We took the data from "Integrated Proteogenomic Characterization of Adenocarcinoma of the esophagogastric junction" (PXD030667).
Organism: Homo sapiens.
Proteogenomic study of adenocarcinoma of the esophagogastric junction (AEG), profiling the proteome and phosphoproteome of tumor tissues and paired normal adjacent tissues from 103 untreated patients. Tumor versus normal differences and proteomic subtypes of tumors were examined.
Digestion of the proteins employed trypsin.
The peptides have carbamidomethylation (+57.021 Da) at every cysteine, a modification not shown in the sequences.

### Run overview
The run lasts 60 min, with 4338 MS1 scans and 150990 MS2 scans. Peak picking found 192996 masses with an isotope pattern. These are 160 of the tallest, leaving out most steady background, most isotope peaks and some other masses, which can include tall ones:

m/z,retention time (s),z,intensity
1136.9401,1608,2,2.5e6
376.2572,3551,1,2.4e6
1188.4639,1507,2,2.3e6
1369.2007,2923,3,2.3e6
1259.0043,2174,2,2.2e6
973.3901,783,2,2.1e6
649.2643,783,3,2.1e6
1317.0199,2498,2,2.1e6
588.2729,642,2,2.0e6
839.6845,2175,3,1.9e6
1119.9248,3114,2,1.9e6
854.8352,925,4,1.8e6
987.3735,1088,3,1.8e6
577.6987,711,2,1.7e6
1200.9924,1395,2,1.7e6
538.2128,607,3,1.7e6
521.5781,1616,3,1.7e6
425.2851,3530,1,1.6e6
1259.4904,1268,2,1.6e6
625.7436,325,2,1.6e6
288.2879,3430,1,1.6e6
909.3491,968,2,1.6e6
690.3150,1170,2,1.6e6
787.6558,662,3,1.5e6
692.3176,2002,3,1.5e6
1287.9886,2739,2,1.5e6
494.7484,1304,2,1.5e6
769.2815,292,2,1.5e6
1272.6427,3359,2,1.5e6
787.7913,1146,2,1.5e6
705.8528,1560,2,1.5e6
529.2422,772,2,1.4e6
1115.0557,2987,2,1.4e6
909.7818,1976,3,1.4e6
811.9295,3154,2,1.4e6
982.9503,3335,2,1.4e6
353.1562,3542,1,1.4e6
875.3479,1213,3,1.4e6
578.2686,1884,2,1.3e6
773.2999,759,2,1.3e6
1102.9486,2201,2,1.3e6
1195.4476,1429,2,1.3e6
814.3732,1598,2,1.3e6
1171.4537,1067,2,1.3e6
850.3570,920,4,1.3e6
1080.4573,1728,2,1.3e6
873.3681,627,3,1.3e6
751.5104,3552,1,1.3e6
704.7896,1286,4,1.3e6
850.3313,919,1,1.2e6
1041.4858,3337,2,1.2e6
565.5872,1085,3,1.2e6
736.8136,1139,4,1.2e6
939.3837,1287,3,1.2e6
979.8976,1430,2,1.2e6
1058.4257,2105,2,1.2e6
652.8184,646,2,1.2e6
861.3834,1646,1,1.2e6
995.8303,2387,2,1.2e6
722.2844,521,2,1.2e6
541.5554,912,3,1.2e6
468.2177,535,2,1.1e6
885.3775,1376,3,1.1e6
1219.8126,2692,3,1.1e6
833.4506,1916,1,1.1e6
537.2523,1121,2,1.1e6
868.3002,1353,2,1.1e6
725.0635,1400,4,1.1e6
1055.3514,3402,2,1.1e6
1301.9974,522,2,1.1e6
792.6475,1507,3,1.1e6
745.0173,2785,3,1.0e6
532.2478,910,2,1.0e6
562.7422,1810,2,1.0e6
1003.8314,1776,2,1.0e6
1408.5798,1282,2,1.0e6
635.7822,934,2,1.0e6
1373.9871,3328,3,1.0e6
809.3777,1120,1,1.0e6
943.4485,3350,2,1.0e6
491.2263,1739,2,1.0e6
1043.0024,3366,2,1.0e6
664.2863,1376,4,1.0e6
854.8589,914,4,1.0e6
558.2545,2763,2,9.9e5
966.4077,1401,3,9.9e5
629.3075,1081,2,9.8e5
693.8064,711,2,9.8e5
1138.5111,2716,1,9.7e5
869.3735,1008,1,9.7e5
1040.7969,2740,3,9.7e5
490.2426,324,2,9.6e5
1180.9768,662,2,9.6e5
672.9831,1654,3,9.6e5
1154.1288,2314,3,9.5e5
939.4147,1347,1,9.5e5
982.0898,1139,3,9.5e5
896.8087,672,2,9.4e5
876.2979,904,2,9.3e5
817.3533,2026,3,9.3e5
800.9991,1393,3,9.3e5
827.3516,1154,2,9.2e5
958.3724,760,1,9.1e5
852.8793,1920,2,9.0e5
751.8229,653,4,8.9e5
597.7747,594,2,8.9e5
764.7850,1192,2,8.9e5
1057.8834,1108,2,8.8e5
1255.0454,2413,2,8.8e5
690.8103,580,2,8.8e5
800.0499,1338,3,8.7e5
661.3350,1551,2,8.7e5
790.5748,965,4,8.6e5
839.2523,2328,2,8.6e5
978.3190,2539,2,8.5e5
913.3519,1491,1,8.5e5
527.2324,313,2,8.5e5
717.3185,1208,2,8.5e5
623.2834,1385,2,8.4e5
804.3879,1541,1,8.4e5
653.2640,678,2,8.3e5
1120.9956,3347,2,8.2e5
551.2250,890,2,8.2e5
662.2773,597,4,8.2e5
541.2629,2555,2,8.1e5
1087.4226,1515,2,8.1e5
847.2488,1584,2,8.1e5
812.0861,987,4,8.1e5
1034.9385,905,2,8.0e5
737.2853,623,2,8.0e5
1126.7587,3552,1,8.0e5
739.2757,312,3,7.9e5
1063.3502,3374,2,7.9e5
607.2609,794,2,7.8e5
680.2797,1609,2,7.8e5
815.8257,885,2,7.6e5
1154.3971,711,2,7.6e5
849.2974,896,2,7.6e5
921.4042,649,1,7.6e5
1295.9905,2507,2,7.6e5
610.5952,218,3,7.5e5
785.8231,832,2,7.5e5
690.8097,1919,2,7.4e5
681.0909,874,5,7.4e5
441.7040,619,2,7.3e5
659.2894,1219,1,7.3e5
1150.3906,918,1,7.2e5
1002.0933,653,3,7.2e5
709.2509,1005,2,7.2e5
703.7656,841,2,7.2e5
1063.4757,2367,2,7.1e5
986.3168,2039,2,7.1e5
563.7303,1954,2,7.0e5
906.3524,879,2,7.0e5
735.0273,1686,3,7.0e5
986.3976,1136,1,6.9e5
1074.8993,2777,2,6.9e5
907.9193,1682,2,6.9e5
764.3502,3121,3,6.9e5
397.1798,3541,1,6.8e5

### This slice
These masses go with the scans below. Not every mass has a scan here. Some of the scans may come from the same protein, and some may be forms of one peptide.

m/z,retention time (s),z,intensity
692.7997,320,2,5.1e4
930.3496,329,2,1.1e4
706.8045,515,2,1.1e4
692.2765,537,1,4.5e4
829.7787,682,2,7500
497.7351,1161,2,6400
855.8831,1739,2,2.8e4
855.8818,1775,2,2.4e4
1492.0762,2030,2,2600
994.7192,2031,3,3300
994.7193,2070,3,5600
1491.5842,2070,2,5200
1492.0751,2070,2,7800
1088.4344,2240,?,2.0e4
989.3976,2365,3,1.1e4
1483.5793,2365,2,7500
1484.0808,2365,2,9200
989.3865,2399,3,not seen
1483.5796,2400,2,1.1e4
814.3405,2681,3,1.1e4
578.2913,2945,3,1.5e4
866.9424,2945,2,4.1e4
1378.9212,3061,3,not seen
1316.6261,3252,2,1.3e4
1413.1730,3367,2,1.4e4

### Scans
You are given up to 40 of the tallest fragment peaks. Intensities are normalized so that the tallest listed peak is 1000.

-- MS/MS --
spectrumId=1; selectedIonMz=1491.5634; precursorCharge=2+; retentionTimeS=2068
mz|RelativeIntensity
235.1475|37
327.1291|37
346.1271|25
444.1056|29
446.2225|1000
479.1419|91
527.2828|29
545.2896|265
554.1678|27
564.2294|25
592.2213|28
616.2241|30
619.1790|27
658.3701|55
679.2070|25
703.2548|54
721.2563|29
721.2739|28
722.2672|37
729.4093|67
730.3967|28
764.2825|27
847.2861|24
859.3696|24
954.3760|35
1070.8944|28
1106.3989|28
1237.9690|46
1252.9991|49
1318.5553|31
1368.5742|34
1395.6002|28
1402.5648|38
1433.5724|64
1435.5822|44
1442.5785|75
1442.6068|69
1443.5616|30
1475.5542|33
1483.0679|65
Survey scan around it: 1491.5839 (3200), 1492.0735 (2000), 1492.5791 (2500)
Proposed peptide: DTM[+15.9949]DLESS[+79.9663]SSEEEKEDDDDALVPDSK [0.25]; alternatively DTM[+15.9949]DLESSSS[+79.9663]EEEKEDDDDALVPDSK [0.20]; alternatively DTM[+15.9949]DLES[+79.9663]SSSEEEKEDDDDALVPDSK [0.20]; alternatively DTM[+15.9949]DLESSS[+79.9663]SEEEKEDDDDALVPDSK [0.20]
The site of the modification is ambiguous.
Source protein: Transport and Golgi organization protein 1 homolog (MIA3, Q5JRA6)
Matched peaks (best match):
mz,ion
446.2225,y4+
545.2896,y5+
479.1419,b4+
1442.5785,parent-H3PO4++
729.4093,y7+
1483.0679,parent-NH3++
658.3701,y6+
703.2548,b6-H2O+
1318.5553,y12+
527.2828,y5-H2O+
592.2213,b5+
721.2739,b6+
564.2294,a5+

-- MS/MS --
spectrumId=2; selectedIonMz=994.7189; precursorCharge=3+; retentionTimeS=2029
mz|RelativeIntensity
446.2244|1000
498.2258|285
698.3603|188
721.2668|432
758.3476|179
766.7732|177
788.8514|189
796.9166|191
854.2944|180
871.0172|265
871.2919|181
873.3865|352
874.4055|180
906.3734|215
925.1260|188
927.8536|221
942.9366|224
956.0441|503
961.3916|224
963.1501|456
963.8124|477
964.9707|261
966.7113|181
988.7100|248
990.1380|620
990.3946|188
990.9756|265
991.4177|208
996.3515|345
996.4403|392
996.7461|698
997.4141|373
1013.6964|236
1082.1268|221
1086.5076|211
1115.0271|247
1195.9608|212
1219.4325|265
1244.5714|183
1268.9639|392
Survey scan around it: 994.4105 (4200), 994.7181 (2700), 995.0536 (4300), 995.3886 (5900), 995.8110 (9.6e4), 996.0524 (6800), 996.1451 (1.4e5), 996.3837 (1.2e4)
Proposed peptide: DTM[+15.9949]DLESS[+79.9663]SSEEEKEDDDDALVPDSK [0.20]; alternatively DTM[+15.9949]DLESSS[+79.9663]SEEEKEDDDDALVPDSK [0.15]; alternatively DTM[+15.9949]DLESSSS[+79.9663]EEEKEDDDDALVPDSK [0.10]; alternatively DTM[+15.9949]DLES[+79.9663]SSSEEEKEDDDDALVPDSK [0.10]
The site of the modification is ambiguous.
Source protein: Transport and Golgi organization protein 1 homolog (MIA3, Q5JRA6), if the peptide is right
Matched peaks (best match):
mz,ion
446.2244,y4+
721.2668,b6+
1268.9639,b22++
1219.4325,b21++
988.7100,parent-H2O+++
1195.9608,y21++

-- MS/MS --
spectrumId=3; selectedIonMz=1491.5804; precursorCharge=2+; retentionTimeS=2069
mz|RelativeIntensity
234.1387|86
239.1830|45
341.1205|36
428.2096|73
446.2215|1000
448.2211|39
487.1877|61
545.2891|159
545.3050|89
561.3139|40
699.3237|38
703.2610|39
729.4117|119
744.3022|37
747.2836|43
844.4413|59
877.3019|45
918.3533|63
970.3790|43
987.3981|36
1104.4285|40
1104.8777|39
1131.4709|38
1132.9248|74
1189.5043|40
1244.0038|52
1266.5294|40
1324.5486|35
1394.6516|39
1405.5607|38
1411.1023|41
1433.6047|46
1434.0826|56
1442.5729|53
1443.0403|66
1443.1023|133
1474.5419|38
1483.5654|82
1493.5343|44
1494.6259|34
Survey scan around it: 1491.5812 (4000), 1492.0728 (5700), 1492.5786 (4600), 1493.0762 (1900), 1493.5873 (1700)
Proposed peptide: DTM[+15.9949]DLESSSS[+79.9663]EEEKEDDDDALVPDSK [0.15]; alternatively DTM[+15.9949]DLESS[+79.9663]SSEEEKEDDDDALVPDSK [0.15]; alternatively DTM[+15.9949]DLESSS[+79.9663]SEEEKEDDDDALVPDSK [0.10]; alternatively DTM[+15.9949]DLES[+79.9663]SSSEEEKEDDDDALVPDSK [0.10]
The site of the modification is ambiguous.
Source protein: Transport and Golgi organization protein 1 homolog (MIA3, Q5JRA6), if the peptide is right
Matched peaks (best match):
mz,ion
446.2215,y4+
545.2891,y5+
729.4117,y7+
428.2096,y4-H2O+
844.4413,y8+
1434.0826,y25++
1442.5729,parent-H3PO4++
1244.0038,y22-NH3++
1189.5043,y11+
703.2610,b6-H2O+
744.3022,b7-CH4SO+

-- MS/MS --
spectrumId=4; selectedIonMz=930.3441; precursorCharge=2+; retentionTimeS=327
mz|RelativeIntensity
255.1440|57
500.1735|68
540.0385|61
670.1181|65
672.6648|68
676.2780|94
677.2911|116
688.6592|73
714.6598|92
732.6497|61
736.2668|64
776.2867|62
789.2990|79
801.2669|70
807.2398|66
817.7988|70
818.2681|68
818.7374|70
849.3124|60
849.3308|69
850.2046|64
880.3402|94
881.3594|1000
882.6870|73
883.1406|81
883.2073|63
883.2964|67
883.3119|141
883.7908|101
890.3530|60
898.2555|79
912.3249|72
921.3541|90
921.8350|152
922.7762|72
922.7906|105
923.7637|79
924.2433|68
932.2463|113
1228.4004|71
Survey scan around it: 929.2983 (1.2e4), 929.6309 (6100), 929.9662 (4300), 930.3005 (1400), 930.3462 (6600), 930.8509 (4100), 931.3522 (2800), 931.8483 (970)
Proposed peptide: KGS[+79.9663]GSEQEGEDEEGGER [0.40]; alternatively KGSGS[+79.9663]EQEGEDEEGGER [0.20]
The site of the modification is ambiguous.
Source protein: RNA polymerase-associated protein CTR9 homolog (CTR9, Q6PD62), if the peptide is right
Matched peaks (best match):
mz,ion
881.3594,parent-H3PO4++
921.8350,parent-NH3++
883.3119,b8+
676.2780,y6+
921.3541,parent-H2O++
736.2668,b7-H2O+
255.1440,b3-H3PO4+

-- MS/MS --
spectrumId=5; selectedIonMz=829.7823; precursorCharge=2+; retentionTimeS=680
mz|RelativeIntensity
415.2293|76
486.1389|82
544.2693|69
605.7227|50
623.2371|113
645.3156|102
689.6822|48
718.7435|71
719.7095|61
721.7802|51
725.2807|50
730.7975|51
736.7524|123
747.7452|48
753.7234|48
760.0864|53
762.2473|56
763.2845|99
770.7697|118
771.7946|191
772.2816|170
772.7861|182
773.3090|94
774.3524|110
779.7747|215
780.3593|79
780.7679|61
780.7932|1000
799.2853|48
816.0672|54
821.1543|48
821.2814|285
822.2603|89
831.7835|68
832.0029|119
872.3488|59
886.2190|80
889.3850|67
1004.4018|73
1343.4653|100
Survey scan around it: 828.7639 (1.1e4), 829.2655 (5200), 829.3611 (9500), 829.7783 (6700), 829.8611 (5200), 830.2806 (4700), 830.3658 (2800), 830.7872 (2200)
Proposed peptide: GEEGS[+79.9663]DDDETENGPK [0.99]
Source protein: RNA polymerase-associated protein CTR9 homolog (CTR9, Q6PD62)
Matched peaks:
mz,ion
780.7932,parent-H3PO4++
821.2814,parent-NH3++
736.7524,y13++
623.2371,y12-H3PO4++
774.3524,y7+
645.3156,y6+
1343.4653,y12+
415.2293,y4+
1004.4018,y9+
544.2693,y5+
889.3850,y8+
872.3488,y8-NH3+

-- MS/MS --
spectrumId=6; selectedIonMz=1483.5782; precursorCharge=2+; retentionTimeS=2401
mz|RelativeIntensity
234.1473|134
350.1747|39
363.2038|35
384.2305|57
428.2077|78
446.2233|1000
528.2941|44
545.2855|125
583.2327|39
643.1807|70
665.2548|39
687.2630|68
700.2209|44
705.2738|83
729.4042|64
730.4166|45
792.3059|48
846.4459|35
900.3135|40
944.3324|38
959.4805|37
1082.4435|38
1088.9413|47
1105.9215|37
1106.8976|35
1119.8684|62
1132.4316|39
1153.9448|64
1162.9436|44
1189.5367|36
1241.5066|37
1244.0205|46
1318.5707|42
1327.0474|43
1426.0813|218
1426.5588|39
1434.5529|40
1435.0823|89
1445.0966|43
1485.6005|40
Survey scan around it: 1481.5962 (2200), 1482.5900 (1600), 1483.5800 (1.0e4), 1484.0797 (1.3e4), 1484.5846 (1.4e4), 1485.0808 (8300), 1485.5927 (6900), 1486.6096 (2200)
Proposed peptide: DTMDLESS[+79.9663]SSEEEKEDDDDALVPDSK [0.35]; alternatively DTMDLESSS[+79.9663]SEEEKEDDDDALVPDSK [0.25]; alternatively DTMDLESSSS[+79.9663]EEEKEDDDDALVPDSK [0.25]
The site of the modification is ambiguous.
Source protein: Transport and Golgi organization protein 1 homolog (MIA3, Q5JRA6)
Matched peaks (best match):
mz,ion
446.2233,y4+
1426.0813,y25++
234.1473,y2+
545.2855,y5+
705.2738,b6+
428.2077,y4-H2O+
687.2630,b6-H2O+
729.4042,y7+
792.3059,b7+
1318.5707,y12+
1082.4435,y20-H3PO4++
1105.9215,b20-H3PO4++
959.4805,y9+
1189.5367,y11+

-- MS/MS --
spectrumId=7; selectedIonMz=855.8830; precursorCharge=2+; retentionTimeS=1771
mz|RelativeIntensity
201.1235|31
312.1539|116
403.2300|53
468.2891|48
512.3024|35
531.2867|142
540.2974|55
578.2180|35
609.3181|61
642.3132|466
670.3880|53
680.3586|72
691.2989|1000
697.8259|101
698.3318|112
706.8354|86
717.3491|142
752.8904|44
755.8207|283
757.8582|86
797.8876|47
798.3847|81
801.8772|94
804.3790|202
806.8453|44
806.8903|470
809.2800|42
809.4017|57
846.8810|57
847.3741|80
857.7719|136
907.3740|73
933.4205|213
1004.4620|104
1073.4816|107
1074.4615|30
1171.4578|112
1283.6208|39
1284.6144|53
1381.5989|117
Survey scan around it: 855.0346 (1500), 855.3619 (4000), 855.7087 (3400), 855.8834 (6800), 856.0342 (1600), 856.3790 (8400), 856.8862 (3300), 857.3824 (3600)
Proposed peptide: VTEPIS[+79.9663]AESGEQVER [0.99]
Source protein: Apolipoprotein L1 (APOL1, O14791)
Matched peaks:
mz,ion
691.2989,y12++
806.8903,parent-H3PO4++
642.3132,y5-H2O+
755.8207,y13++
933.4205,y8+
804.3790,y7+
717.3491,y6+
531.2867,y4+
1381.5989,y12+
312.1539,b3-H2O+
1171.4578,y10+
1073.4816,y10-H3PO4+
1004.4620,y9+
706.8354,y13-H3PO4++
847.3741,parent-NH3++
907.3740,b8+
680.3586,b7-H3PO4+
609.3181,b6-H3PO4+
846.8810,parent-H2O++
809.4017,b8-H3PO4+
540.2974,b5+
1284.6144,y12-H3PO4+ M+1
403.2300,y3+
1283.6208,y12-H3PO4+
512.3024,a5+
578.2180,PIS[+79.9663]AE internal
201.1235,b2+

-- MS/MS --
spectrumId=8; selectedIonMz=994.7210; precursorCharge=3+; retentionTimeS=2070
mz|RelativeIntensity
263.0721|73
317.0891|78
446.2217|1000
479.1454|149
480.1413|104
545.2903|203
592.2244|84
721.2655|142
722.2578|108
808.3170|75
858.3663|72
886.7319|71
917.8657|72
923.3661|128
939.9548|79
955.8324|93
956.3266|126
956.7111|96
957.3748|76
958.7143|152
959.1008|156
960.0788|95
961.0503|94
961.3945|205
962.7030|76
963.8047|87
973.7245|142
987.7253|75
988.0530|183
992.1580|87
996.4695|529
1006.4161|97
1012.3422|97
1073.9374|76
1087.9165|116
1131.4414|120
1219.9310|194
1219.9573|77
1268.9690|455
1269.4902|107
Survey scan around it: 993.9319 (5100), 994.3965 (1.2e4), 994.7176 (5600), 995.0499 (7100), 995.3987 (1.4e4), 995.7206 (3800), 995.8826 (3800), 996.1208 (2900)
Proposed peptide: DTM[+15.9949]DLESS[+79.9663]SSEEEKEDDDDALVPDSK [0.30]; alternatively DTM[+15.9949]DLESSS[+79.9663]SEEEKEDDDDALVPDSK [0.25]; alternatively DTM[+15.9949]DLESSSS[+79.9663]EEEKEDDDDALVPDSK [0.25]; alternatively DTM[+15.9949]DLES[+79.9663]SSSEEEKEDDDDALVPDSK [0.10]
The site of the modification is ambiguous.
Source protein: Transport and Golgi organization protein 1 homolog (MIA3, Q5JRA6)
Matched peaks (best match):
mz,ion
446.2217,y4+
1268.9690,b22++
545.2903,y5+
479.1454,b4+
721.2655,b6+
1131.4414,y20++
1087.9165,y19++
1012.3422,b17++
592.2244,b5+
1219.9573,b22-H3PO4++

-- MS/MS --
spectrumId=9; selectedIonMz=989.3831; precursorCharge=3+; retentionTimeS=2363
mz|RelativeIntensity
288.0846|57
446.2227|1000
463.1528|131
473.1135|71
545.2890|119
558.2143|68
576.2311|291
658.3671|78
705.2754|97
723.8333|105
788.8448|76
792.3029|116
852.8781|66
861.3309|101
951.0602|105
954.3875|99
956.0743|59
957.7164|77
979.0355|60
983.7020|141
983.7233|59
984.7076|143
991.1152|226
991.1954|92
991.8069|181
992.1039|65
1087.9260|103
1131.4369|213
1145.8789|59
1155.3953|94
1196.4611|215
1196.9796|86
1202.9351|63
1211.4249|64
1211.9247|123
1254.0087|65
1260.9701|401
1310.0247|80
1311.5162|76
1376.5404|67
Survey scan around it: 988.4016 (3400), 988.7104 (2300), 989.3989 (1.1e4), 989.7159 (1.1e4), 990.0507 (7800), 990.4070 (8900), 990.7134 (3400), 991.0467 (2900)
Proposed peptide: DTMDLESS[+79.9663]SSEEEKEDDDDALVPDSK [0.35]; alternatively DTMDLESSS[+79.9663]SEEEKEDDDDALVPDSK [0.30]; alternatively DTMDLESSSS[+79.9663]EEEKEDDDDALVPDSK [0.25]
The site of the modification is ambiguous.
Source protein: Transport and Golgi organization protein 1 homolog (MIA3, Q5JRA6)
Matched peaks (best match):
mz,ion
446.2227,y4+
1260.9701,b22++
576.2311,b5+
1131.4369,y20++
463.1528,b4+
1211.9247,b21++ M+1
545.2890,y5+
792.3029,b7+
723.8333,y13++
1087.9260,y19++
861.3309,b8-H3PO4+
705.2754,b6+
1310.0247,y23++
658.3671,y6+
558.2143,b5-H2O+
852.8781,y15++
1211.4249,b21++
1202.9351,b21-NH3++
983.7233,parent-NH3+++
1145.8789,b20-H2O++

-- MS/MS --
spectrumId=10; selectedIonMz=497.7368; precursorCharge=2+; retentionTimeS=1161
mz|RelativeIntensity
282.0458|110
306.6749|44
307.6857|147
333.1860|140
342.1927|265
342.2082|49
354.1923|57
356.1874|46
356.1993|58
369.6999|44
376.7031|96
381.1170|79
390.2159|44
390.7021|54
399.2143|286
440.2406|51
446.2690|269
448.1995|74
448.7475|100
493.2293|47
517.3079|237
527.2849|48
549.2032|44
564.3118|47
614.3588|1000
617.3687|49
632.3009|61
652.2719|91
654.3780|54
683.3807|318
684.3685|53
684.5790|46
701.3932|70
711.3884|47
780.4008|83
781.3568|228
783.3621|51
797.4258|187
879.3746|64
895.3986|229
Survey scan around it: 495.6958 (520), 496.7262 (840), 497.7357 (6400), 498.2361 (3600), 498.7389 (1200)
Proposed peptide: VNS[+79.9663]PALGTR [0.99]
Source protein: Zinc finger protein 34 (ZNF34, Q8IZ26)
Matched peaks:
mz,ion
614.3588,y6+
683.3807,y7-H3PO4+
399.2143,y8-H3PO4++
446.2690,y4+
342.1927,y7-H3PO4++
517.3079,y5+
895.3986,y8+
781.3568,y7+
797.4258,y8-H3PO4+
307.6857,y6++
333.1860,y3+
282.0458,NS[+79.9663] internal
448.7475,parent-H3PO4++
381.1170,b3+
448.1995,y8++
564.3118,b6-H3PO4+
549.2032,b5+

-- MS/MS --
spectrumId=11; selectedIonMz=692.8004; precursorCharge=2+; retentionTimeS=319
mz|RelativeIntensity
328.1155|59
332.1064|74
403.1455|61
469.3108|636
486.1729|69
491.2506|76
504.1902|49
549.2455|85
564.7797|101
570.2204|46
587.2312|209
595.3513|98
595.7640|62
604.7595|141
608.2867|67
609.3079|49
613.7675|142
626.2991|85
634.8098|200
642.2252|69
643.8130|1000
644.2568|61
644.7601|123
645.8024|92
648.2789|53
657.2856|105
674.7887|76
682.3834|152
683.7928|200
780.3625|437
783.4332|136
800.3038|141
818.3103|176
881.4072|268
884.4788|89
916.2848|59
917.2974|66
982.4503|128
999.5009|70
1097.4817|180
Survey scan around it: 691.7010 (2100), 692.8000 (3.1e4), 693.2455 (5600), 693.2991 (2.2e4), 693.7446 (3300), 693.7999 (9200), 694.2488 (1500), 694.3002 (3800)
Proposed peptide: ASEDTTSGS[+79.9663]PPKK [0.99]
Source protein: Apoptosis inhibitor 5 (API5, Q9BZZ5)
Matched peaks:
mz,ion
643.8130,parent-H3PO4++
469.3108,y4+
780.3625,y7+
881.4072,y8+
587.2312,b6-H2O+
683.7928,parent-H2O++
1097.4817,y10+
818.3103,b9-H3PO4+
682.3834,y7-H3PO4+
613.7675,y11++
604.7595,y11-H2O++
783.4332,y8-H3PO4+
982.4503,y9+
657.2856,y12++
564.7797,y11-H3PO4++
595.3513,y6-H3PO4+
884.4788,y9-H3PO4+
549.2455,y10++
332.1064,SED internal
999.5009,y10-H3PO4+
608.2867,y12-H3PO4++
403.1455,b4+
916.2848,b9+
648.2789,y12-H2O++
504.1902,b5+

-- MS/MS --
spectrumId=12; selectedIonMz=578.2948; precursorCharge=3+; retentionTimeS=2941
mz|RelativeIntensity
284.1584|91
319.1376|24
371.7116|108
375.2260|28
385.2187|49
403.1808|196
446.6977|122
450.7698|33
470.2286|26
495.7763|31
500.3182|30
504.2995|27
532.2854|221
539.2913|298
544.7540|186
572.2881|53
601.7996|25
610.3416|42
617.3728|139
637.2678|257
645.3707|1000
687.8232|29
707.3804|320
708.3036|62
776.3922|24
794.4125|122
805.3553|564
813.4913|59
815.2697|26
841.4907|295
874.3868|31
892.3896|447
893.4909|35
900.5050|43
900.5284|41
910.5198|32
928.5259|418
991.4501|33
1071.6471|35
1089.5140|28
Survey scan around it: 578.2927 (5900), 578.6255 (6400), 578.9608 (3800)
Proposed peptide: RIDFIPVSPAPS[+79.9663]PTR [0.80]; alternatively RIDFIPVSPAPSPT[+79.9663]R [0.20]
The site of the modification is ambiguous.
Source protein: PPP2R1A-PPP2R2A-interacting phosphatase regulator 1 (PABIR1, Q96E09)
Matched peaks (best match):
mz,ion
645.3707,b5+
805.3553,y7+
892.3896,y8+
928.5259,b8+
707.3804,y7-H3PO4+
539.2913,y5-H3PO4+
841.4907,b7+
637.2678,y5+
532.2854,b4+
403.1808,y7++
544.7540,y10++
617.3728,a5+
794.4125,y8-H3PO4+
446.6977,y8++
371.7116,b6++
284.1584,PVS internal
708.3036,y6+
813.4913,a7+
572.2881,parent-H2O+++
385.2187,b3+
900.5284,a8+
991.4501,y9+
910.5198,b8-H2O+
874.3868,y8-H2O+
495.7763,y10-H3PO4++
319.1376,y5++

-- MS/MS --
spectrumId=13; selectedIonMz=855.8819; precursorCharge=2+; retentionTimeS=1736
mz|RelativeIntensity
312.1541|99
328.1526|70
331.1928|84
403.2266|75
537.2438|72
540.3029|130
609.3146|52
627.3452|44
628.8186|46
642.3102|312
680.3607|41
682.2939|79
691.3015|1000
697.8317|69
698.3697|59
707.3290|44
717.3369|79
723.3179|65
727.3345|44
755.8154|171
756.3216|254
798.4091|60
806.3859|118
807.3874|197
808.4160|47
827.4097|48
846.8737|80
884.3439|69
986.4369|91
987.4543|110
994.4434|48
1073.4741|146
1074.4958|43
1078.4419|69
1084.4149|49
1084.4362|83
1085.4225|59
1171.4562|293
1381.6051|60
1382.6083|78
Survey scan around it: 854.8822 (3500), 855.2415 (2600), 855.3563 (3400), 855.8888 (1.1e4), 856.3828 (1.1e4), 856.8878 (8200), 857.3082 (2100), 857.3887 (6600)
Same precursor as scan 7. A modification may sit on another residue here, which would move the fragments between the two sites. Shared peaks include that scan's b5+, y3+, y10+, y12+, y12++ and y13++.
Proposed peptide: VTEPISAES[+79.9663]GEQVER [0.99]
Source protein: Apolipoprotein L1 (APOL1, O14791)
Matched peaks:
mz,ion
691.3015,y12++
642.3102,y5-H2O+
1171.4562,y10+
756.3216,y13++ M+1
755.8154,y13++
1073.4741,y10-H3PO4+
540.3029,b5+
312.1541,b3-H2O+
986.4369,y9-H3PO4+
1084.4362,y9+
846.8737,parent-H2O++
682.2939,y12-H2O++
1382.6083,y12+ M+1
403.2266,y3+
537.2438,y10-H3PO4++
884.3439,y7+
1381.6051,y12+
698.3697,b7+
609.3146,b6-H2O+
827.4097,b8+
627.3452,b6+
680.3607,b7-H2O+

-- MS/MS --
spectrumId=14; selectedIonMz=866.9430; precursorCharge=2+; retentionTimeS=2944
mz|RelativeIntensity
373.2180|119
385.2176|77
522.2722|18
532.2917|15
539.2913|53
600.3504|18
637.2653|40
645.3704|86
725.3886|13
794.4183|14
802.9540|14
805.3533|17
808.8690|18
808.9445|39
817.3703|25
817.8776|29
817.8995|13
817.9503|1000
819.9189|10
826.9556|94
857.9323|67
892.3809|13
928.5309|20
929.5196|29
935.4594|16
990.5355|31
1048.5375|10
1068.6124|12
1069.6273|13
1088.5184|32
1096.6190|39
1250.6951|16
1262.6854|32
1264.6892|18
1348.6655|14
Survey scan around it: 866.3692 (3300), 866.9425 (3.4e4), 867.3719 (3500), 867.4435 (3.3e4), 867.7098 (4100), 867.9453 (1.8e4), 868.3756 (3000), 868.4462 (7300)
Proposed peptide: RIDFIPVSPAPS[+79.9663]PTR [0.99]
Source protein: PPP2R1A-PPP2R2A-interacting phosphatase regulator 1 (PABIR1, Q96E09)
Matched peaks:
mz,ion
817.9503,parent-H3PO4++
373.2180,y3+
645.3704,b5+
385.2176,b3+
857.9323,parent-H2O++
539.2913,y5-H3PO4+
637.2653,y5+
1096.6190,b10+
1088.5184,y10+
1262.6854,b12-H3PO4+
990.5355,y10-H3PO4+
928.5309,b8+
805.3533,y7+
1250.6951,y12-H3PO4+
532.2917,b4+
794.4183,y8-H3PO4+
1348.6655,y12+
725.3886,b6-NH3+
892.3809,y8+
1068.6124,a10+

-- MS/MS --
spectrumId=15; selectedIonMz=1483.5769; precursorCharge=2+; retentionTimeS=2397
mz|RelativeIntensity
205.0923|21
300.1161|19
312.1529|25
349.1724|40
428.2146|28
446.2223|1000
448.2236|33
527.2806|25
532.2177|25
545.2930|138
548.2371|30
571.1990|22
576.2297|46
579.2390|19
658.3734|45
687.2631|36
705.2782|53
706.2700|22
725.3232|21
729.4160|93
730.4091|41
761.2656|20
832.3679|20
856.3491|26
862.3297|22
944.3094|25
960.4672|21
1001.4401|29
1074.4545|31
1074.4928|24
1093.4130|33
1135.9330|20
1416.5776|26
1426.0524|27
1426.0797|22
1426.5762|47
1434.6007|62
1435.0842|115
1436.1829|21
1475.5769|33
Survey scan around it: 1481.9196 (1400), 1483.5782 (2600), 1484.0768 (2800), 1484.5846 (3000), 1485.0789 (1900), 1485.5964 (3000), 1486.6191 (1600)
Proposed peptide: DTMDLESS[+79.9663]SSEEEKEDDDDALVPDSK [0.25]; alternatively DTMDLESSSS[+79.9663]EEEKEDDDDALVPDSK [0.20]; alternatively DTMDLES[+79.9663]SSSEEEKEDDDDALVPDSK [0.20]; alternatively DTMDLESSS[+79.9663]SEEEKEDDDDALVPDSK [0.20]
The site of the modification is ambiguous.
Source protein: Transport and Golgi organization protein 1 homolog (MIA3, Q5JRA6)
Matched peaks (best match):
mz,ion
446.2223,y4+
545.2930,y5+
729.4160,y7+
1434.6007,parent-H3PO4++
705.2782,b6+
576.2297,b5+
658.3734,y6+
349.1724,y3+
687.2631,b6-H2O+
548.2371,a5+
428.2146,y4-H2O+
1426.0524,y25++
527.2806,y5-H2O+
312.1529,VPD internal
1074.4928,y10+
300.1161,PDS internal

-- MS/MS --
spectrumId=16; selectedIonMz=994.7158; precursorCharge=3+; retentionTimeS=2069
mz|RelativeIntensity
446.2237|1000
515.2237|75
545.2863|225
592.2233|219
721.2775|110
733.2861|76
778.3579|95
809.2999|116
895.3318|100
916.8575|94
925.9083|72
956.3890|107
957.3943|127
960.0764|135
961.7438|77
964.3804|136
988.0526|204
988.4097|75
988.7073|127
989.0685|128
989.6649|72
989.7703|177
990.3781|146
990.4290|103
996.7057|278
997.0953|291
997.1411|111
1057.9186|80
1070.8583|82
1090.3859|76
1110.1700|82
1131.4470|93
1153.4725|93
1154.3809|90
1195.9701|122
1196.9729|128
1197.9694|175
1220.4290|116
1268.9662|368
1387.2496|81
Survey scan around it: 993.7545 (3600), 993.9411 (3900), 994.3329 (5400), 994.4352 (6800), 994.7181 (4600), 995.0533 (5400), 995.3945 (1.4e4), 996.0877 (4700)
Proposed peptide: DTM[+15.9949]DLESSSS[+79.9663]EEEKEDDDDALVPDSK [0.25]; alternatively DTM[+15.9949]DLESSS[+79.9663]SEEEKEDDDDALVPDSK [0.20]; alternatively DTM[+15.9949]DLESS[+79.9663]SSEEEKEDDDDALVPDSK [0.05]; alternatively DTM[+15.9949]DLES[+79.9663]SSSEEEKEDDDDALVPDSK [0.05]
The site of the modification is ambiguous.
Source protein: Transport and Golgi organization protein 1 homolog (MIA3, Q5JRA6), if the peptide is right
Matched peaks (best match):
mz,ion
446.2237,y4+
1268.9662,b22++
545.2863,y5+
592.2233,b5+
988.7073,parent-H2O+++
1195.9701,y21++
721.2775,b6+
895.3318,b8+
1131.4470,y20++
1154.3809,b20-NH3++

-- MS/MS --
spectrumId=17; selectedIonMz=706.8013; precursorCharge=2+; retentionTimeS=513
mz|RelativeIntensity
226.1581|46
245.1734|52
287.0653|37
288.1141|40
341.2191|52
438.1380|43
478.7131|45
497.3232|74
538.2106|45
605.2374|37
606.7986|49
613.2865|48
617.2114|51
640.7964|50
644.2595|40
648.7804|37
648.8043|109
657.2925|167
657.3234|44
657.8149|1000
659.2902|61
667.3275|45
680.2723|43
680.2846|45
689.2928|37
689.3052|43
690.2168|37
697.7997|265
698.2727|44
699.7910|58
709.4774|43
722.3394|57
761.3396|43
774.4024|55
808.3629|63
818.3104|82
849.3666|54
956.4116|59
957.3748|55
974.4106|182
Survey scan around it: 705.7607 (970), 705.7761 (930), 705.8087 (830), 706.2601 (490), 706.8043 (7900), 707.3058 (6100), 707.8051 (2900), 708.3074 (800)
Proposed peptide: RASEDTTSGS[+79.9663]PPK [0.50]; alternatively RASEDTTS[+79.9663]GSPPK [0.05]
The site of the modification is ambiguous.
Source protein: Apoptosis inhibitor 5 (API5, Q9BZZ5), if the peptide is right
Matched peaks (best match):
mz,ion
657.8149,parent-H3PO4++
697.7997,parent-H2O++
974.4106,b10-H3PO4+
341.2191,y3+
761.3396,b7+

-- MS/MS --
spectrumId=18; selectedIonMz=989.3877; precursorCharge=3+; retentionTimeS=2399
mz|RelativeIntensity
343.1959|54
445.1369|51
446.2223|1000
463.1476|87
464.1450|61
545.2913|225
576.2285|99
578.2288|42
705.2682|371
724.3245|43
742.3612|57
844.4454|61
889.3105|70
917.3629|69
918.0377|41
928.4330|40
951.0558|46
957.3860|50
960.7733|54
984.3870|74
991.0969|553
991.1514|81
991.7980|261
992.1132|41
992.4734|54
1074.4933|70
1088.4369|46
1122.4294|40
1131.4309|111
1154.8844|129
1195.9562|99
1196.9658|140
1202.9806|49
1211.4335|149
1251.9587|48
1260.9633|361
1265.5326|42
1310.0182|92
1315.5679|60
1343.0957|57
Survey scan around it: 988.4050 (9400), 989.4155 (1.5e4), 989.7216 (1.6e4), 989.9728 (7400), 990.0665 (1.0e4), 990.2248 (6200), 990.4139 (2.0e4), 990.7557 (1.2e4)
Proposed peptide: DTMDLESS[+79.9663]SSEEEKEDDDDALVPDSK [0.25]; alternatively DTMDLESSSS[+79.9663]EEEKEDDDDALVPDSK [0.25]; alternatively DTMDLESSS[+79.9663]SEEEKEDDDDALVPDSK [0.20]; alternatively DTMDLES[+79.9663]SSSEEEKEDDDDALVPDSK [0.15]
The site of the modification is ambiguous.
Source protein: Transport and Golgi organization protein 1 homolog (MIA3, Q5JRA6)
Matched peaks (best match):
mz,ion
446.2223,y4+
705.2682,b6+
1260.9633,b22++
545.2913,y5+
1211.4335,b21++
1154.8844,b20++
1131.4309,y20++
1195.9562,y21++
576.2285,b5+
1310.0182,y23++
463.1476,b4+
889.3105,b15++
1074.4933,y10+
917.3629,y24+++
844.4454,y8+
445.1369,b4-H2O+
1251.9587,b22-H2O++
1122.4294,y20-H2O++

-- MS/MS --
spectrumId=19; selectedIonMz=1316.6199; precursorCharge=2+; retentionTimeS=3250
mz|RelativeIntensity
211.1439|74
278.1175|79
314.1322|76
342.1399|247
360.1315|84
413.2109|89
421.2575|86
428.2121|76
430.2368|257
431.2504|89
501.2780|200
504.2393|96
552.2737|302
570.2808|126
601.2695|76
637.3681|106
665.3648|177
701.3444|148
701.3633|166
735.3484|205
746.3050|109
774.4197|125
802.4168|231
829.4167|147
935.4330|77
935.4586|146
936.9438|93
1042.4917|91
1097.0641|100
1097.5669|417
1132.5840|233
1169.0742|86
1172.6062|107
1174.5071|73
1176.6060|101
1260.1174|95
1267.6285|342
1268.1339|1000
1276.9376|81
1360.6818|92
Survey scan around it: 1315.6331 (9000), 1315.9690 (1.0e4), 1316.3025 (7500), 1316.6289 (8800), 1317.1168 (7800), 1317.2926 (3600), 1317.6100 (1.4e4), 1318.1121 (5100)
Proposed peptide: S[+79.9663]NSAPLIHGLSDTSPVFQAEAPSAR [0.70]; alternatively SNS[+79.9663]APLIHGLSDTSPVFQAEAPSAR [0.20]
The site of the modification is ambiguous.
Source protein: PPP2R1A-PPP2R2A-interacting phosphatase regulator 1 (PABIR1, Q96E09)
Matched peaks (best match):
mz,ion
1268.1339,parent-H3PO4++ M+1
1267.6285,parent-H3PO4++
552.2737,b6-H3PO4+
430.2368,y4+
342.1399,b4-H3PO4+
1132.5840,y22++
802.4168,b8-H3PO4+
501.2780,y5+
665.3648,b7-H3PO4+
701.3633,y7+
829.4167,y8+
935.4586,y18++
746.3050,b7-NH3+
1172.6062,y11+
1097.0641,y21++
1360.6818,y13+
413.2109,y4-NH3+
421.2575,LIHG internal
211.1439,PL internal

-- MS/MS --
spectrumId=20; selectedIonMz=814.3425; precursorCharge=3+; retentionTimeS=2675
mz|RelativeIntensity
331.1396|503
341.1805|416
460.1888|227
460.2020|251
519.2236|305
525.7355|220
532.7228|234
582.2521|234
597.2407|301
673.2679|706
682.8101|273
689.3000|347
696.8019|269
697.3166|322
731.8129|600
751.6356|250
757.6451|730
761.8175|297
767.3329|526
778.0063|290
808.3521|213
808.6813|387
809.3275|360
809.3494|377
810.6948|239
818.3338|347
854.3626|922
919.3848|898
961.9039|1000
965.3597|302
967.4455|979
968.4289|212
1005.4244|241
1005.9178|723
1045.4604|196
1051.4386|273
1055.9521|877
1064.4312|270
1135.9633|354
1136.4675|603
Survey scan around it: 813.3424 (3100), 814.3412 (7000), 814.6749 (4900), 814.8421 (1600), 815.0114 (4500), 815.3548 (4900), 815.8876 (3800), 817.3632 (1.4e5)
Proposed peptide: GLCTSPAEHQYFMTEY[+79.9663]VATR [0.90]
Source protein: Mitogen-activated protein kinase 7 (MAPK7, Q13164)
Matched peaks:
mz,ion
961.9039,y15++
919.3848,y7+
1055.9521,y17++
757.6451,y18+++
1136.4675,y18++ M+1
331.1396,b3+
808.6813,parent-NH3+++
1135.9633,y18++
818.3338,y6+
689.3000,y5+
519.2236,b5+
761.8175,b13++
1064.4312,b10-NH3+
460.2020,y7++
1005.4244,y16++
532.7228,b10-NH3++
808.3521,parent-H2O+++

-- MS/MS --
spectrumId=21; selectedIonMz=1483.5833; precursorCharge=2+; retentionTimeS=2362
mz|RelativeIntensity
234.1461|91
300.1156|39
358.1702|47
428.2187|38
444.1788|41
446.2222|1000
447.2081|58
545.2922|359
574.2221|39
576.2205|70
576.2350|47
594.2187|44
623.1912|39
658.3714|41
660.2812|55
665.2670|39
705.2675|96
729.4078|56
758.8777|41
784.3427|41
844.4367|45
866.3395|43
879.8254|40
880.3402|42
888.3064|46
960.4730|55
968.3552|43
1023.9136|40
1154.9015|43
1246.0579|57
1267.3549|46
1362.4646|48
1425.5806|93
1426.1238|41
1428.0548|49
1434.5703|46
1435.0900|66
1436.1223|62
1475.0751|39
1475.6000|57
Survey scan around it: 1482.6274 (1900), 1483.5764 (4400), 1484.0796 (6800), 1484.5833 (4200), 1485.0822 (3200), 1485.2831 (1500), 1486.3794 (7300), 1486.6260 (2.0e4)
Proposed peptide: DTMDLESSSS[+79.9663]EEEKEDDDDALVPDSK [0.25]; alternatively DTMDLESS[+79.9663]SSEEEKEDDDDALVPDSK [0.20]; alternatively DTMDLESSS[+79.9663]SEEEKEDDDDALVPDSK [0.20]; alternatively DTMDLES[+79.9663]SSSEEEKEDDDDALVPDSK [0.20]
The site of the modification is ambiguous.
Source protein: Transport and Golgi organization protein 1 homolog (MIA3, Q5JRA6)
Matched peaks (best match):
mz,ion
446.2222,y4+
545.2922,y5+
705.2675,b6+
234.1461,y2+
729.4078,y7+
576.2350,b5+
1434.5703,parent-H3PO4++
844.4367,y8+
1154.9015,b20++
658.3714,y6+
300.1156,PDS internal
1475.0751,parent-NH3++
428.2187,y4-H2O+

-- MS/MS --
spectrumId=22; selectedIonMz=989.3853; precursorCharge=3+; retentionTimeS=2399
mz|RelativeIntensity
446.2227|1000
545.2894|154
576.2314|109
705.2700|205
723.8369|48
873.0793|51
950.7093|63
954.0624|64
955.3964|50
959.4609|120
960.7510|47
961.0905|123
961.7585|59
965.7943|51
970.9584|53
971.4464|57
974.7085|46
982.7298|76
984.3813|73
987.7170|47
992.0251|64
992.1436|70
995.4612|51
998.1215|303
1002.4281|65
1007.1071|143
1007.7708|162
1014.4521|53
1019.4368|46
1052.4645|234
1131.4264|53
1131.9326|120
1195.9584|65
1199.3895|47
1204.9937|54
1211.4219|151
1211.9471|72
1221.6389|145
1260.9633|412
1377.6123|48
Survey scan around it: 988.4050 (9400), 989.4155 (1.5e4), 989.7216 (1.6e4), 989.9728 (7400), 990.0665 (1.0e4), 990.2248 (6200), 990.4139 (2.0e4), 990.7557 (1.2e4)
Proposed peptide: DTMDLESS[+79.9663]SSEEEKEDDDDALVPDSK [0.15]; alternatively DTMDLESSSS[+79.9663]EEEKEDDDDALVPDSK [0.15]; alternatively DTMDLESSS[+79.9663]SEEEKEDDDDALVPDSK [0.15]; alternatively DTMDLES[+79.9663]SSSEEEKEDDDDALVPDSK [0.15]
The site of the modification is ambiguous.
Source protein: Transport and Golgi organization protein 1 homolog (MIA3, Q5JRA6), if the peptide is right
Matched peaks (best match):
mz,ion
446.2227,y4+
1260.9633,b22++
705.2700,b6+
545.2894,y5+
1211.4219,b21++
1131.9326,y20++ M+1
959.4609,y9+
576.2314,b5+
1195.9584,y21++
1131.4264,y20++
723.8369,y13++

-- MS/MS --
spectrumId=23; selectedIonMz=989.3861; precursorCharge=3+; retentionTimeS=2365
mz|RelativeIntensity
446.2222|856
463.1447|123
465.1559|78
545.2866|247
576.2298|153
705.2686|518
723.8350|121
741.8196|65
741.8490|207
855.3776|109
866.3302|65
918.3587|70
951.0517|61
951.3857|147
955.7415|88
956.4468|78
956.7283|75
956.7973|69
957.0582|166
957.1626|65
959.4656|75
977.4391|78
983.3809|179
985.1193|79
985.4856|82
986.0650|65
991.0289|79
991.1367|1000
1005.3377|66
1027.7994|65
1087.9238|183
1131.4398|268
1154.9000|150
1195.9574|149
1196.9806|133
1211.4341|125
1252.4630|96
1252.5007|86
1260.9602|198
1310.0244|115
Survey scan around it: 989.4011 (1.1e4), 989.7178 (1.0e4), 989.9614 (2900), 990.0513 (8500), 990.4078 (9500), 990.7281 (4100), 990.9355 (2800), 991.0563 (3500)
Proposed peptide: DTMDLESS[+79.9663]SSEEEKEDDDDALVPDSK [0.30]; alternatively DTMDLESSSS[+79.9663]EEEKEDDDDALVPDSK [0.30]; alternatively DTMDLESSS[+79.9663]SEEEKEDDDDALVPDSK [0.25]
The site of the modification is ambiguous.
Source protein: Transport and Golgi organization protein 1 homolog (MIA3, Q5JRA6)
Matched peaks (best match):
mz,ion
446.2222,y4+
705.2686,b6+
1131.4398,y20++
545.2866,y5+
1260.9602,b22++
1087.9238,y19++
983.3809,parent-H2O+++
957.0582,parent-H3PO4+++ M+1
576.2298,b5+
1154.9000,b20++
1195.9574,y21++
1211.4341,b21++
463.1447,b4+
723.8350,y13++
1310.0244,y23++
1252.4630,b22-NH3++
1252.5007,y22++
959.4656,y9+
956.7283,parent-H3PO4+++

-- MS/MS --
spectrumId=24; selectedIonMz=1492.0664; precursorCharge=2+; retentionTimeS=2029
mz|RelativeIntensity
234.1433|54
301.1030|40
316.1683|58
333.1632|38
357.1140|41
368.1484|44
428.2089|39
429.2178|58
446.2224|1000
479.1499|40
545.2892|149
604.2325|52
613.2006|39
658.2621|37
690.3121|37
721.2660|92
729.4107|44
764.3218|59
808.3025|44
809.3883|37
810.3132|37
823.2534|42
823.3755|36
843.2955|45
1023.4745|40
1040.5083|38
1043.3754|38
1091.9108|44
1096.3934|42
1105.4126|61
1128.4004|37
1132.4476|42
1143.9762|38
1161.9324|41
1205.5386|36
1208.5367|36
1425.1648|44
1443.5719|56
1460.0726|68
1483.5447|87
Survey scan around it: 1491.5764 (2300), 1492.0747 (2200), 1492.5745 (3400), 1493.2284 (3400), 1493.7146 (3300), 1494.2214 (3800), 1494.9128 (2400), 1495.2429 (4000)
Proposed peptide: DTM[+15.9949]DLESSS[+79.9663]SEEEKEDDDDALVPDSK via the M+1 peak [0.30]; alternatively DTM[+15.9949]DLESSSS[+79.9663]EEEKEDDDDALVPDSK via the M+1 peak [0.30]; alternatively DTM[+15.9949]DLESS[+79.9663]SSEEEKEDDDDALVPDSK via the M+1 peak [0.25]
The site of the modification is ambiguous.
Source protein: Transport and Golgi organization protein 1 homolog (MIA3, Q5JRA6)
Matched peaks (best match):
mz,ion
446.2224,y4+
545.2892,y5+
721.2660,b6+
234.1433,y2+
729.4107,y7+
808.3025,b7+
428.2089,y4-H2O+

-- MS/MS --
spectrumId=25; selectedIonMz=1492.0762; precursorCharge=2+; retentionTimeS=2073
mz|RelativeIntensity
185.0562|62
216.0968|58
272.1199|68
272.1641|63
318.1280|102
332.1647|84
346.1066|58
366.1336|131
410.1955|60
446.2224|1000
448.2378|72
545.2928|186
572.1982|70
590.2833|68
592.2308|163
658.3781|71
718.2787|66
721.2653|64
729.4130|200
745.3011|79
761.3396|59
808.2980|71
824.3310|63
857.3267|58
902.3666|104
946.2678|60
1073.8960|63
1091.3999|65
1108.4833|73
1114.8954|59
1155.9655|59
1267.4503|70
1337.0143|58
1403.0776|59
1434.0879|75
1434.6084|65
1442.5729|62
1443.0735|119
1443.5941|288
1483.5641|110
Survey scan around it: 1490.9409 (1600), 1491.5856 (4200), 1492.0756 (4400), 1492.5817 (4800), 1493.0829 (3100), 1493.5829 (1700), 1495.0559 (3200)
Proposed peptide: DTM[+15.9949]DLESSS[+79.9663]SEEEKEDDDDALVPDSK via the M+1 peak [0.30]; alternatively DTM[+15.9949]DLESSSS[+79.9663]EEEKEDDDDALVPDSK via the M+1 peak [0.25]; alternatively DTM[+15.9949]DLESS[+79.9663]SSEEEKEDDDDALVPDSK via the M+1 peak [0.25]; alternatively DTM[+15.9949]DLES[+79.9663]SSSEEEKEDDDDALVPDSK via the M+1 peak [0.05]
The site of the modification is ambiguous.
Source protein: Transport and Golgi organization protein 1 homolog (MIA3, Q5JRA6)
Matched peaks (best match):
mz,ion
446.2224,y4+
729.4130,y7+
545.2928,y5+
592.2308,b5+
1443.0735,parent-H3PO4++ M+1
1434.0879,y25++
658.3781,y6+
808.2980,b7+
721.2653,b6+
1442.5729,parent-H3PO4++
346.1066,b3-H2O+

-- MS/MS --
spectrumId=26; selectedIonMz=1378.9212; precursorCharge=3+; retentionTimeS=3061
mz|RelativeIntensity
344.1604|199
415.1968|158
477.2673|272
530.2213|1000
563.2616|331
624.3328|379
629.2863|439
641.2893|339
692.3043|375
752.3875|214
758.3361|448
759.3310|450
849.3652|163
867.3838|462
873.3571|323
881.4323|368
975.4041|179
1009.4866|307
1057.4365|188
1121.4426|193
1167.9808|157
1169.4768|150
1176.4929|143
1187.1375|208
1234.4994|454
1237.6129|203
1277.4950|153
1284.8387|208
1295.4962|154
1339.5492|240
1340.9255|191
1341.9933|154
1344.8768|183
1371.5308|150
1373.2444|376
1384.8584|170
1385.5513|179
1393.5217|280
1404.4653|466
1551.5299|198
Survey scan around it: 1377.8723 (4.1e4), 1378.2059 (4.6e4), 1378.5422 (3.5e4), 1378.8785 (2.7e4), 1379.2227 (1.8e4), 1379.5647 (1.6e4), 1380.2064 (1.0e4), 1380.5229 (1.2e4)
Proposed peptide: EREPEPEPVEANS[+79.9663]EESDSVFSENTEDLQEQFTTQK [0.25]; alternatively EREPEPEPVEANSEESDS[+79.9663]VFSENTEDLQEQFTTQK [0.25]; alternatively EREPEPEPVEANSEES[+79.9663]DSVFSENTEDLQEQFTTQK [0.20]; alternatively EREPEPEPVEANSEESDSVFS[+79.9663]ENTEDLQEQFTTQK [0.15]
The site of the modification is ambiguous.
Source protein: Transport and Golgi organization protein 1 homolog (MIA3, Q5JRA6)
Matched peaks (best match):
mz,ion
867.3838,b7+
624.3328,y5+
1373.2444,parent-NH3+++
881.4323,y7+
641.2893,b5+
1009.4866,y8+
477.2673,y4+
752.3875,y6+
1237.6129,y10+
849.3652,b7-H2O+
415.1968,b3+
1277.4950,b22++
1169.4768,b20++

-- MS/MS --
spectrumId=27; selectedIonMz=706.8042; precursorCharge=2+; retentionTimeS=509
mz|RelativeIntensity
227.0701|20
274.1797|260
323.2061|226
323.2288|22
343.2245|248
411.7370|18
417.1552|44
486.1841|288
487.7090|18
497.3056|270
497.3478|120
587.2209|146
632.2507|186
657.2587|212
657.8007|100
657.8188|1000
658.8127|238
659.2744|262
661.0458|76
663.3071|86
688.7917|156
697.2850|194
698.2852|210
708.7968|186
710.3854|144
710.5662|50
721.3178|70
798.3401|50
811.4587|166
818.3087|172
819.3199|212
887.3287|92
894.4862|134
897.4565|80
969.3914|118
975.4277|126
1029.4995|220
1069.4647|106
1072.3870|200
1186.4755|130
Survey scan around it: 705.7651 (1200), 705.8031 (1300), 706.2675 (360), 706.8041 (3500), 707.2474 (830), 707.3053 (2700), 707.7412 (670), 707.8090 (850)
Proposed peptide: RASEDTTSGS[+79.9663]PPK [0.30]; alternatively RASEDTTS[+79.9663]GSPPK [0.10]; alternatively RASEDT[+79.9663]TSGSPPK [0.10]; alternatively RASEDTT[+79.9663]SGSPPK [0.05]
The site of the modification is ambiguous.
Source protein: Apoptosis inhibitor 5 (API5, Q9BZZ5), if the peptide is right
Matched peaks (best match):
mz,ion
657.8188,parent-H3PO4++
323.2061,y3-H2O+
698.2852,parent-NH3++
1072.3870,b10+
969.3914,y9+
487.7090,b10-H3PO4++

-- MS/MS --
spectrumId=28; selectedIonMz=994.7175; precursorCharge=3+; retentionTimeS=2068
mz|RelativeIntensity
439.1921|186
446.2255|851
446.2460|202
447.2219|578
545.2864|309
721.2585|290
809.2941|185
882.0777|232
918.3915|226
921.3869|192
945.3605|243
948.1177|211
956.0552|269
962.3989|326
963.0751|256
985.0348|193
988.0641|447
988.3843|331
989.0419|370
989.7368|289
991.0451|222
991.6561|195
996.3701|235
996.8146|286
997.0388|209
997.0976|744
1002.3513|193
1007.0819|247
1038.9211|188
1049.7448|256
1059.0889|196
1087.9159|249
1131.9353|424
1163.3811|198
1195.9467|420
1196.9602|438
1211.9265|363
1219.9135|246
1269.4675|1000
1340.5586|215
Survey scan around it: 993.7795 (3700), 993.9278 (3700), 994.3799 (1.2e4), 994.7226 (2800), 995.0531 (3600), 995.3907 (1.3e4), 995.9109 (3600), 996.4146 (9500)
Proposed peptide: DTM[+15.9949]DLESS[+79.9663]SSEEEKEDDDDALVPDSK [0.20]; alternatively DTM[+15.9949]DLESSSS[+79.9663]EEEKEDDDDALVPDSK [0.20]; alternatively DTM[+15.9949]DLESSS[+79.9663]SEEEKEDDDDALVPDSK [0.15]
The site of the modification is ambiguous.
Source protein: Transport and Golgi organization protein 1 homolog (MIA3, Q5JRA6), if the peptide is right
Matched peaks (best match):
mz,ion
446.2255,y4+
1195.9467,y21++
989.0419,parent-NH3+++
545.2864,y5+
721.2585,b6+
1087.9159,y19++
1038.9211,y19-H3PO4++

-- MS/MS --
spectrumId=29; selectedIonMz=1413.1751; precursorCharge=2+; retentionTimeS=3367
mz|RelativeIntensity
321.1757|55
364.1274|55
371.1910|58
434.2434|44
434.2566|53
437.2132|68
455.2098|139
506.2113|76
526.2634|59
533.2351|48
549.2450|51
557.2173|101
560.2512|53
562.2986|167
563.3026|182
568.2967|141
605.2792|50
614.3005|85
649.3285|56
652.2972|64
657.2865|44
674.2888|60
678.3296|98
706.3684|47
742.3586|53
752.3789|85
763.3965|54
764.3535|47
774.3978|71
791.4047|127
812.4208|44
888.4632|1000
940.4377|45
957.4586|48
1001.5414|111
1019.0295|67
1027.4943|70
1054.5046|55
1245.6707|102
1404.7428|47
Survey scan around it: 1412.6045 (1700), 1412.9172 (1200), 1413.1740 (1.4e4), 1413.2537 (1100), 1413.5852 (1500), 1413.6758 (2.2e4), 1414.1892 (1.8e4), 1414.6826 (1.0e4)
Proposed peptide: VSTTTDSPVSPAQAAS[+79.9663]PFIPLDELSSK [0.50]; alternatively VSTTTDSPVS[+79.9663]PAQAASPFIPLDELSSK [0.20]; alternatively VSTTTDS[+79.9663]PVSPAQAASPFIPLDELSSK [0.15]
The site of the modification is ambiguous.
Source protein: PPP2R1A-PPP2R2A-interacting phosphatase regulator 1 (PABIR1, Q96E09)
Matched peaks (best match):
mz,ion
888.4632,y8+
563.3026,y5+
568.2967,PLDEL internal
455.2098,PLDE internal
791.4047,y7+
1001.5414,y9+
1245.6707,y11+
678.3296,y6+
774.3978,y7-NH3+
674.2888,b7-H2O+
371.1910,b4-H2O+
1054.5046,b11-H2O+
321.1757,y3+
742.3586,y13++
434.2566,y4+
605.2792,b6+
957.4586,b10-H2O+

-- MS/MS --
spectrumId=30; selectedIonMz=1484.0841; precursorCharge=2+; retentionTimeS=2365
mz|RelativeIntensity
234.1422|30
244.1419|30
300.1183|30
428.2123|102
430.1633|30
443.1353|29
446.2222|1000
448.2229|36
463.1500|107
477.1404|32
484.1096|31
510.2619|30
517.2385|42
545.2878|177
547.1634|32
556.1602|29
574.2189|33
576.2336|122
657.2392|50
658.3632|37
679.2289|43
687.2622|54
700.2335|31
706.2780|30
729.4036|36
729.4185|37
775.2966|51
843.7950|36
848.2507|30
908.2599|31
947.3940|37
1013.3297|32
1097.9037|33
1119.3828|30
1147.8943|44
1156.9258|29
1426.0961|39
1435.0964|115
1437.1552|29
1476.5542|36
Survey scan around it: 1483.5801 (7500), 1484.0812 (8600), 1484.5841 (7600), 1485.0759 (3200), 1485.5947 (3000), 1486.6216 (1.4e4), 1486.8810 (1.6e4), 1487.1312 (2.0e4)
Proposed peptide: DTMDLESSSS[+79.9663]EEEKEDDDDALVPDSK via the M+1 peak [0.15]; alternatively DTMDLESS[+79.9663]SSEEEKEDDDDALVPDSK via the M+1 peak [0.15]; alternatively DTMDLES[+79.9663]SSSEEEKEDDDDALVPDSK via the M+1 peak [0.15]; alternatively DTMDLESSS[+79.9663]SEEEKEDDDDALVPDSK via the M+1 peak [0.15]
The site of the modification is ambiguous.
Source protein: Transport and Golgi organization protein 1 homolog (MIA3, Q5JRA6), if the peptide is right
Matched peaks (best match):
mz,ion
446.2222,y4+
545.2878,y5+
576.2336,b5+
463.1500,b4+
428.2123,y4-H2O+
687.2622,b6-H2O+
729.4185,y7+
234.1422,y2+
300.1183,PDS internal
1119.3828,b19++

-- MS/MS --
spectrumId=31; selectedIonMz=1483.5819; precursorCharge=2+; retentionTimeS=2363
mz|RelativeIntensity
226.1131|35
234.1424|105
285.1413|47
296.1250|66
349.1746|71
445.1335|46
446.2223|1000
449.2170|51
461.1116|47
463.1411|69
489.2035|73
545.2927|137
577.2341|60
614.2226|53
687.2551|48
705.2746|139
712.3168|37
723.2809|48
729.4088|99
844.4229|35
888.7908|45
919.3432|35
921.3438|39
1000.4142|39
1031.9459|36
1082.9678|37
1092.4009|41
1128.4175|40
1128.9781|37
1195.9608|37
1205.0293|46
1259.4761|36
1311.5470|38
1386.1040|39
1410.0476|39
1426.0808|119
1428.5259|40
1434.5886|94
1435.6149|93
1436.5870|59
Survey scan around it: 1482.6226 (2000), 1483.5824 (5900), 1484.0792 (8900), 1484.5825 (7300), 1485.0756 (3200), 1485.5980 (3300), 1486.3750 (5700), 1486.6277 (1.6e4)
Proposed peptide: DTMDLESS[+79.9663]SSEEEKEDDDDALVPDSK [0.30]; alternatively DTMDLESSSS[+79.9663]EEEKEDDDDALVPDSK [0.20]; alternatively DTMDLESSS[+79.9663]SEEEKEDDDDALVPDSK [0.20]; alternatively DTMDLES[+79.9663]SSSEEEKEDDDDALVPDSK [0.20]
The site of the modification is ambiguous.
Source protein: Transport and Golgi organization protein 1 homolog (MIA3, Q5JRA6)
Matched peaks (best match):
mz,ion
446.2223,y4+
705.2746,b6+
545.2927,y5+
1426.0808,y25++
234.1424,y2+
729.4088,y7+
1434.5886,parent-H3PO4++
349.1746,y3+
463.1411,b4+
687.2551,b6-H2O+
461.1116,DDDD internal
445.1335,b4-H2O+
1195.9608,y21++

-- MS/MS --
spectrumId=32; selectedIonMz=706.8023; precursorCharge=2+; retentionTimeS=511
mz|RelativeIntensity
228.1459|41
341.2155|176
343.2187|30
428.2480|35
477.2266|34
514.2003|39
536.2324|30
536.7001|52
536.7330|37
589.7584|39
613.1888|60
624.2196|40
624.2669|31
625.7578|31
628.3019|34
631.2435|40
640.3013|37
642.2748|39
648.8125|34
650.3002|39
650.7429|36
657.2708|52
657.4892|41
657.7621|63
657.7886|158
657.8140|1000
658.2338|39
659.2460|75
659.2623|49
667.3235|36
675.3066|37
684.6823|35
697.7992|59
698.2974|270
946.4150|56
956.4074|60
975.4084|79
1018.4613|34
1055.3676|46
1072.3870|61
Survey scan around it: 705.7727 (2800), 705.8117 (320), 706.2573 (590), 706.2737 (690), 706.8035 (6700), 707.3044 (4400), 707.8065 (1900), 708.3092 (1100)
Proposed peptide: RAS[+79.9663]EDTTSGSPPK [0.60]; alternatively RASEDT[+79.9663]TSGSPPK [0.15]; alternatively RASEDTTS[+79.9663]GSPPK [0.10]; alternatively RASEDTT[+79.9663]SGSPPK [0.05]
The site of the modification is ambiguous.
Source protein: Apoptosis inhibitor 5 (API5, Q9BZZ5)
Matched peaks (best match):
mz,ion
657.8140,parent-H3PO4++
698.2974,parent-NH3++
341.2155,y3+
1072.3870,b10+
697.7992,parent-H2O++
536.7001,b10++
1055.3676,b10-NH3+
228.1459,b2+
642.2748,b6-H3PO4+
536.7330,b11-H3PO4++ M+1
428.2480,y4+
1018.4613,y10+
536.2324,b11-H3PO4++

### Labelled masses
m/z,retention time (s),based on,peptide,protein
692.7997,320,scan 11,ASEDTTSGS[+79.9663]PPKK,API5
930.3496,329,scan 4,KGS[+79.9663]GSEQEGEDEEGGER (only a guess),"CTR9, if the peptide is right"
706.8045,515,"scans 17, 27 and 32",RAS[+79.9663]EDTTSGSPPK (site uncertain),API5
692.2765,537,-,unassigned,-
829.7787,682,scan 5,GEEGS[+79.9663]DDDETENGPK,CTR9
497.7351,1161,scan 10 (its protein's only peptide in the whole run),VNS[+79.9663]PALGTR,ZNF34 (rests on one peptide)
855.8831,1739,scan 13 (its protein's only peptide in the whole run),VTEPISAES[+79.9663]GEQVER,APOL1 (rests on one peptide)
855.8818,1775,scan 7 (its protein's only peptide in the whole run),VTEPIS[+79.9663]AESGEQVER,APOL1 (rests on one peptide)
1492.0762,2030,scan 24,DTM[+15.9949]DLESSS[+79.9663]SEEEKEDDDDALVPDSK via the M+1 peak (site uncertain),MIA3
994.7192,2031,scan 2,DTM[+15.9949]DLESS[+79.9663]SSEEEKEDDDDALVPDSK (only a guess),"MIA3, if the peptide is right"
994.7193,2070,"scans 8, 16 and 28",DTM[+15.9949]DLESS[+79.9663]SSEEEKEDDDDALVPDSK (site uncertain),MIA3
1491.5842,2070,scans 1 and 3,DTM[+15.9949]DLESS[+79.9663]SSEEEKEDDDDALVPDSK (site uncertain),MIA3
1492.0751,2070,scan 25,DTM[+15.9949]DLESSS[+79.9663]SEEEKEDDDDALVPDSK via the M+1 peak (site uncertain),MIA3
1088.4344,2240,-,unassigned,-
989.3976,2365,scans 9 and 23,DTMDLESS[+79.9663]SSEEEKEDDDDALVPDSK (site uncertain),MIA3
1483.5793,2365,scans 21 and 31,DTMDLESS[+79.9663]SSEEEKEDDDDALVPDSK (site uncertain),MIA3
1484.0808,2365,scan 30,DTMDLESSSS[+79.9663]EEEKEDDDDALVPDSK via the M+1 peak (only a guess),"MIA3, if the peptide is right"
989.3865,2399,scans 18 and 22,DTMDLESS[+79.9663]SSEEEKEDDDDALVPDSK (site uncertain),MIA3
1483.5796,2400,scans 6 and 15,DTMDLESS[+79.9663]SSEEEKEDDDDALVPDSK (site uncertain),MIA3
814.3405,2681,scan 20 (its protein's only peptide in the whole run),GLCTSPAEHQYFMTEY[+79.9663]VATR,MAPK7 (rests on one peptide)
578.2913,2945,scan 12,RIDFIPVSPAPS[+79.9663]PTR (site uncertain),PABIR1
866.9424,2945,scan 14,RIDFIPVSPAPS[+79.9663]PTR,PABIR1
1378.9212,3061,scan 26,EREPEPEPVEANS[+79.9663]EESDSVFSENTEDLQEQFTTQK (site uncertain),MIA3
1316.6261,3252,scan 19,S[+79.9663]NSAPLIHGLSDTSPVFQAEAPSAR (site uncertain),PABIR1
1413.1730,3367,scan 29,VSTTTDSPVSPAQAAS[+79.9663]PFIPLDELSSK (site uncertain),PABIR1

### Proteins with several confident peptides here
- Scans 1, 6, 8, 9, 15, 18, 21, 23, 24, 25, 26 and 31: 2 peptides of Transport and Golgi organization protein 1 homolog (MIA3, Q5JRA6). These scans cover residues 174-208 and 399-424 of its 1907 residues. Scans 2, 3, 16, 22, 28 and 30 may belong here too.
- Scans 11 and 32: 2 peptides of Apoptosis inhibitor 5 (API5, Q9BZZ5). These scans cover residues 455-468 of its 524 residues. Scans 17 and 27 may belong here too.
- Scans 12, 14, 19 and 29: 3 peptides of PPP2R1A-PPP2R2A-interacting phosphatase regulator 1 (PABIR1, Q96E09). These scans cover residues 35-59, 136-150 and 261-287 of its 287 residues.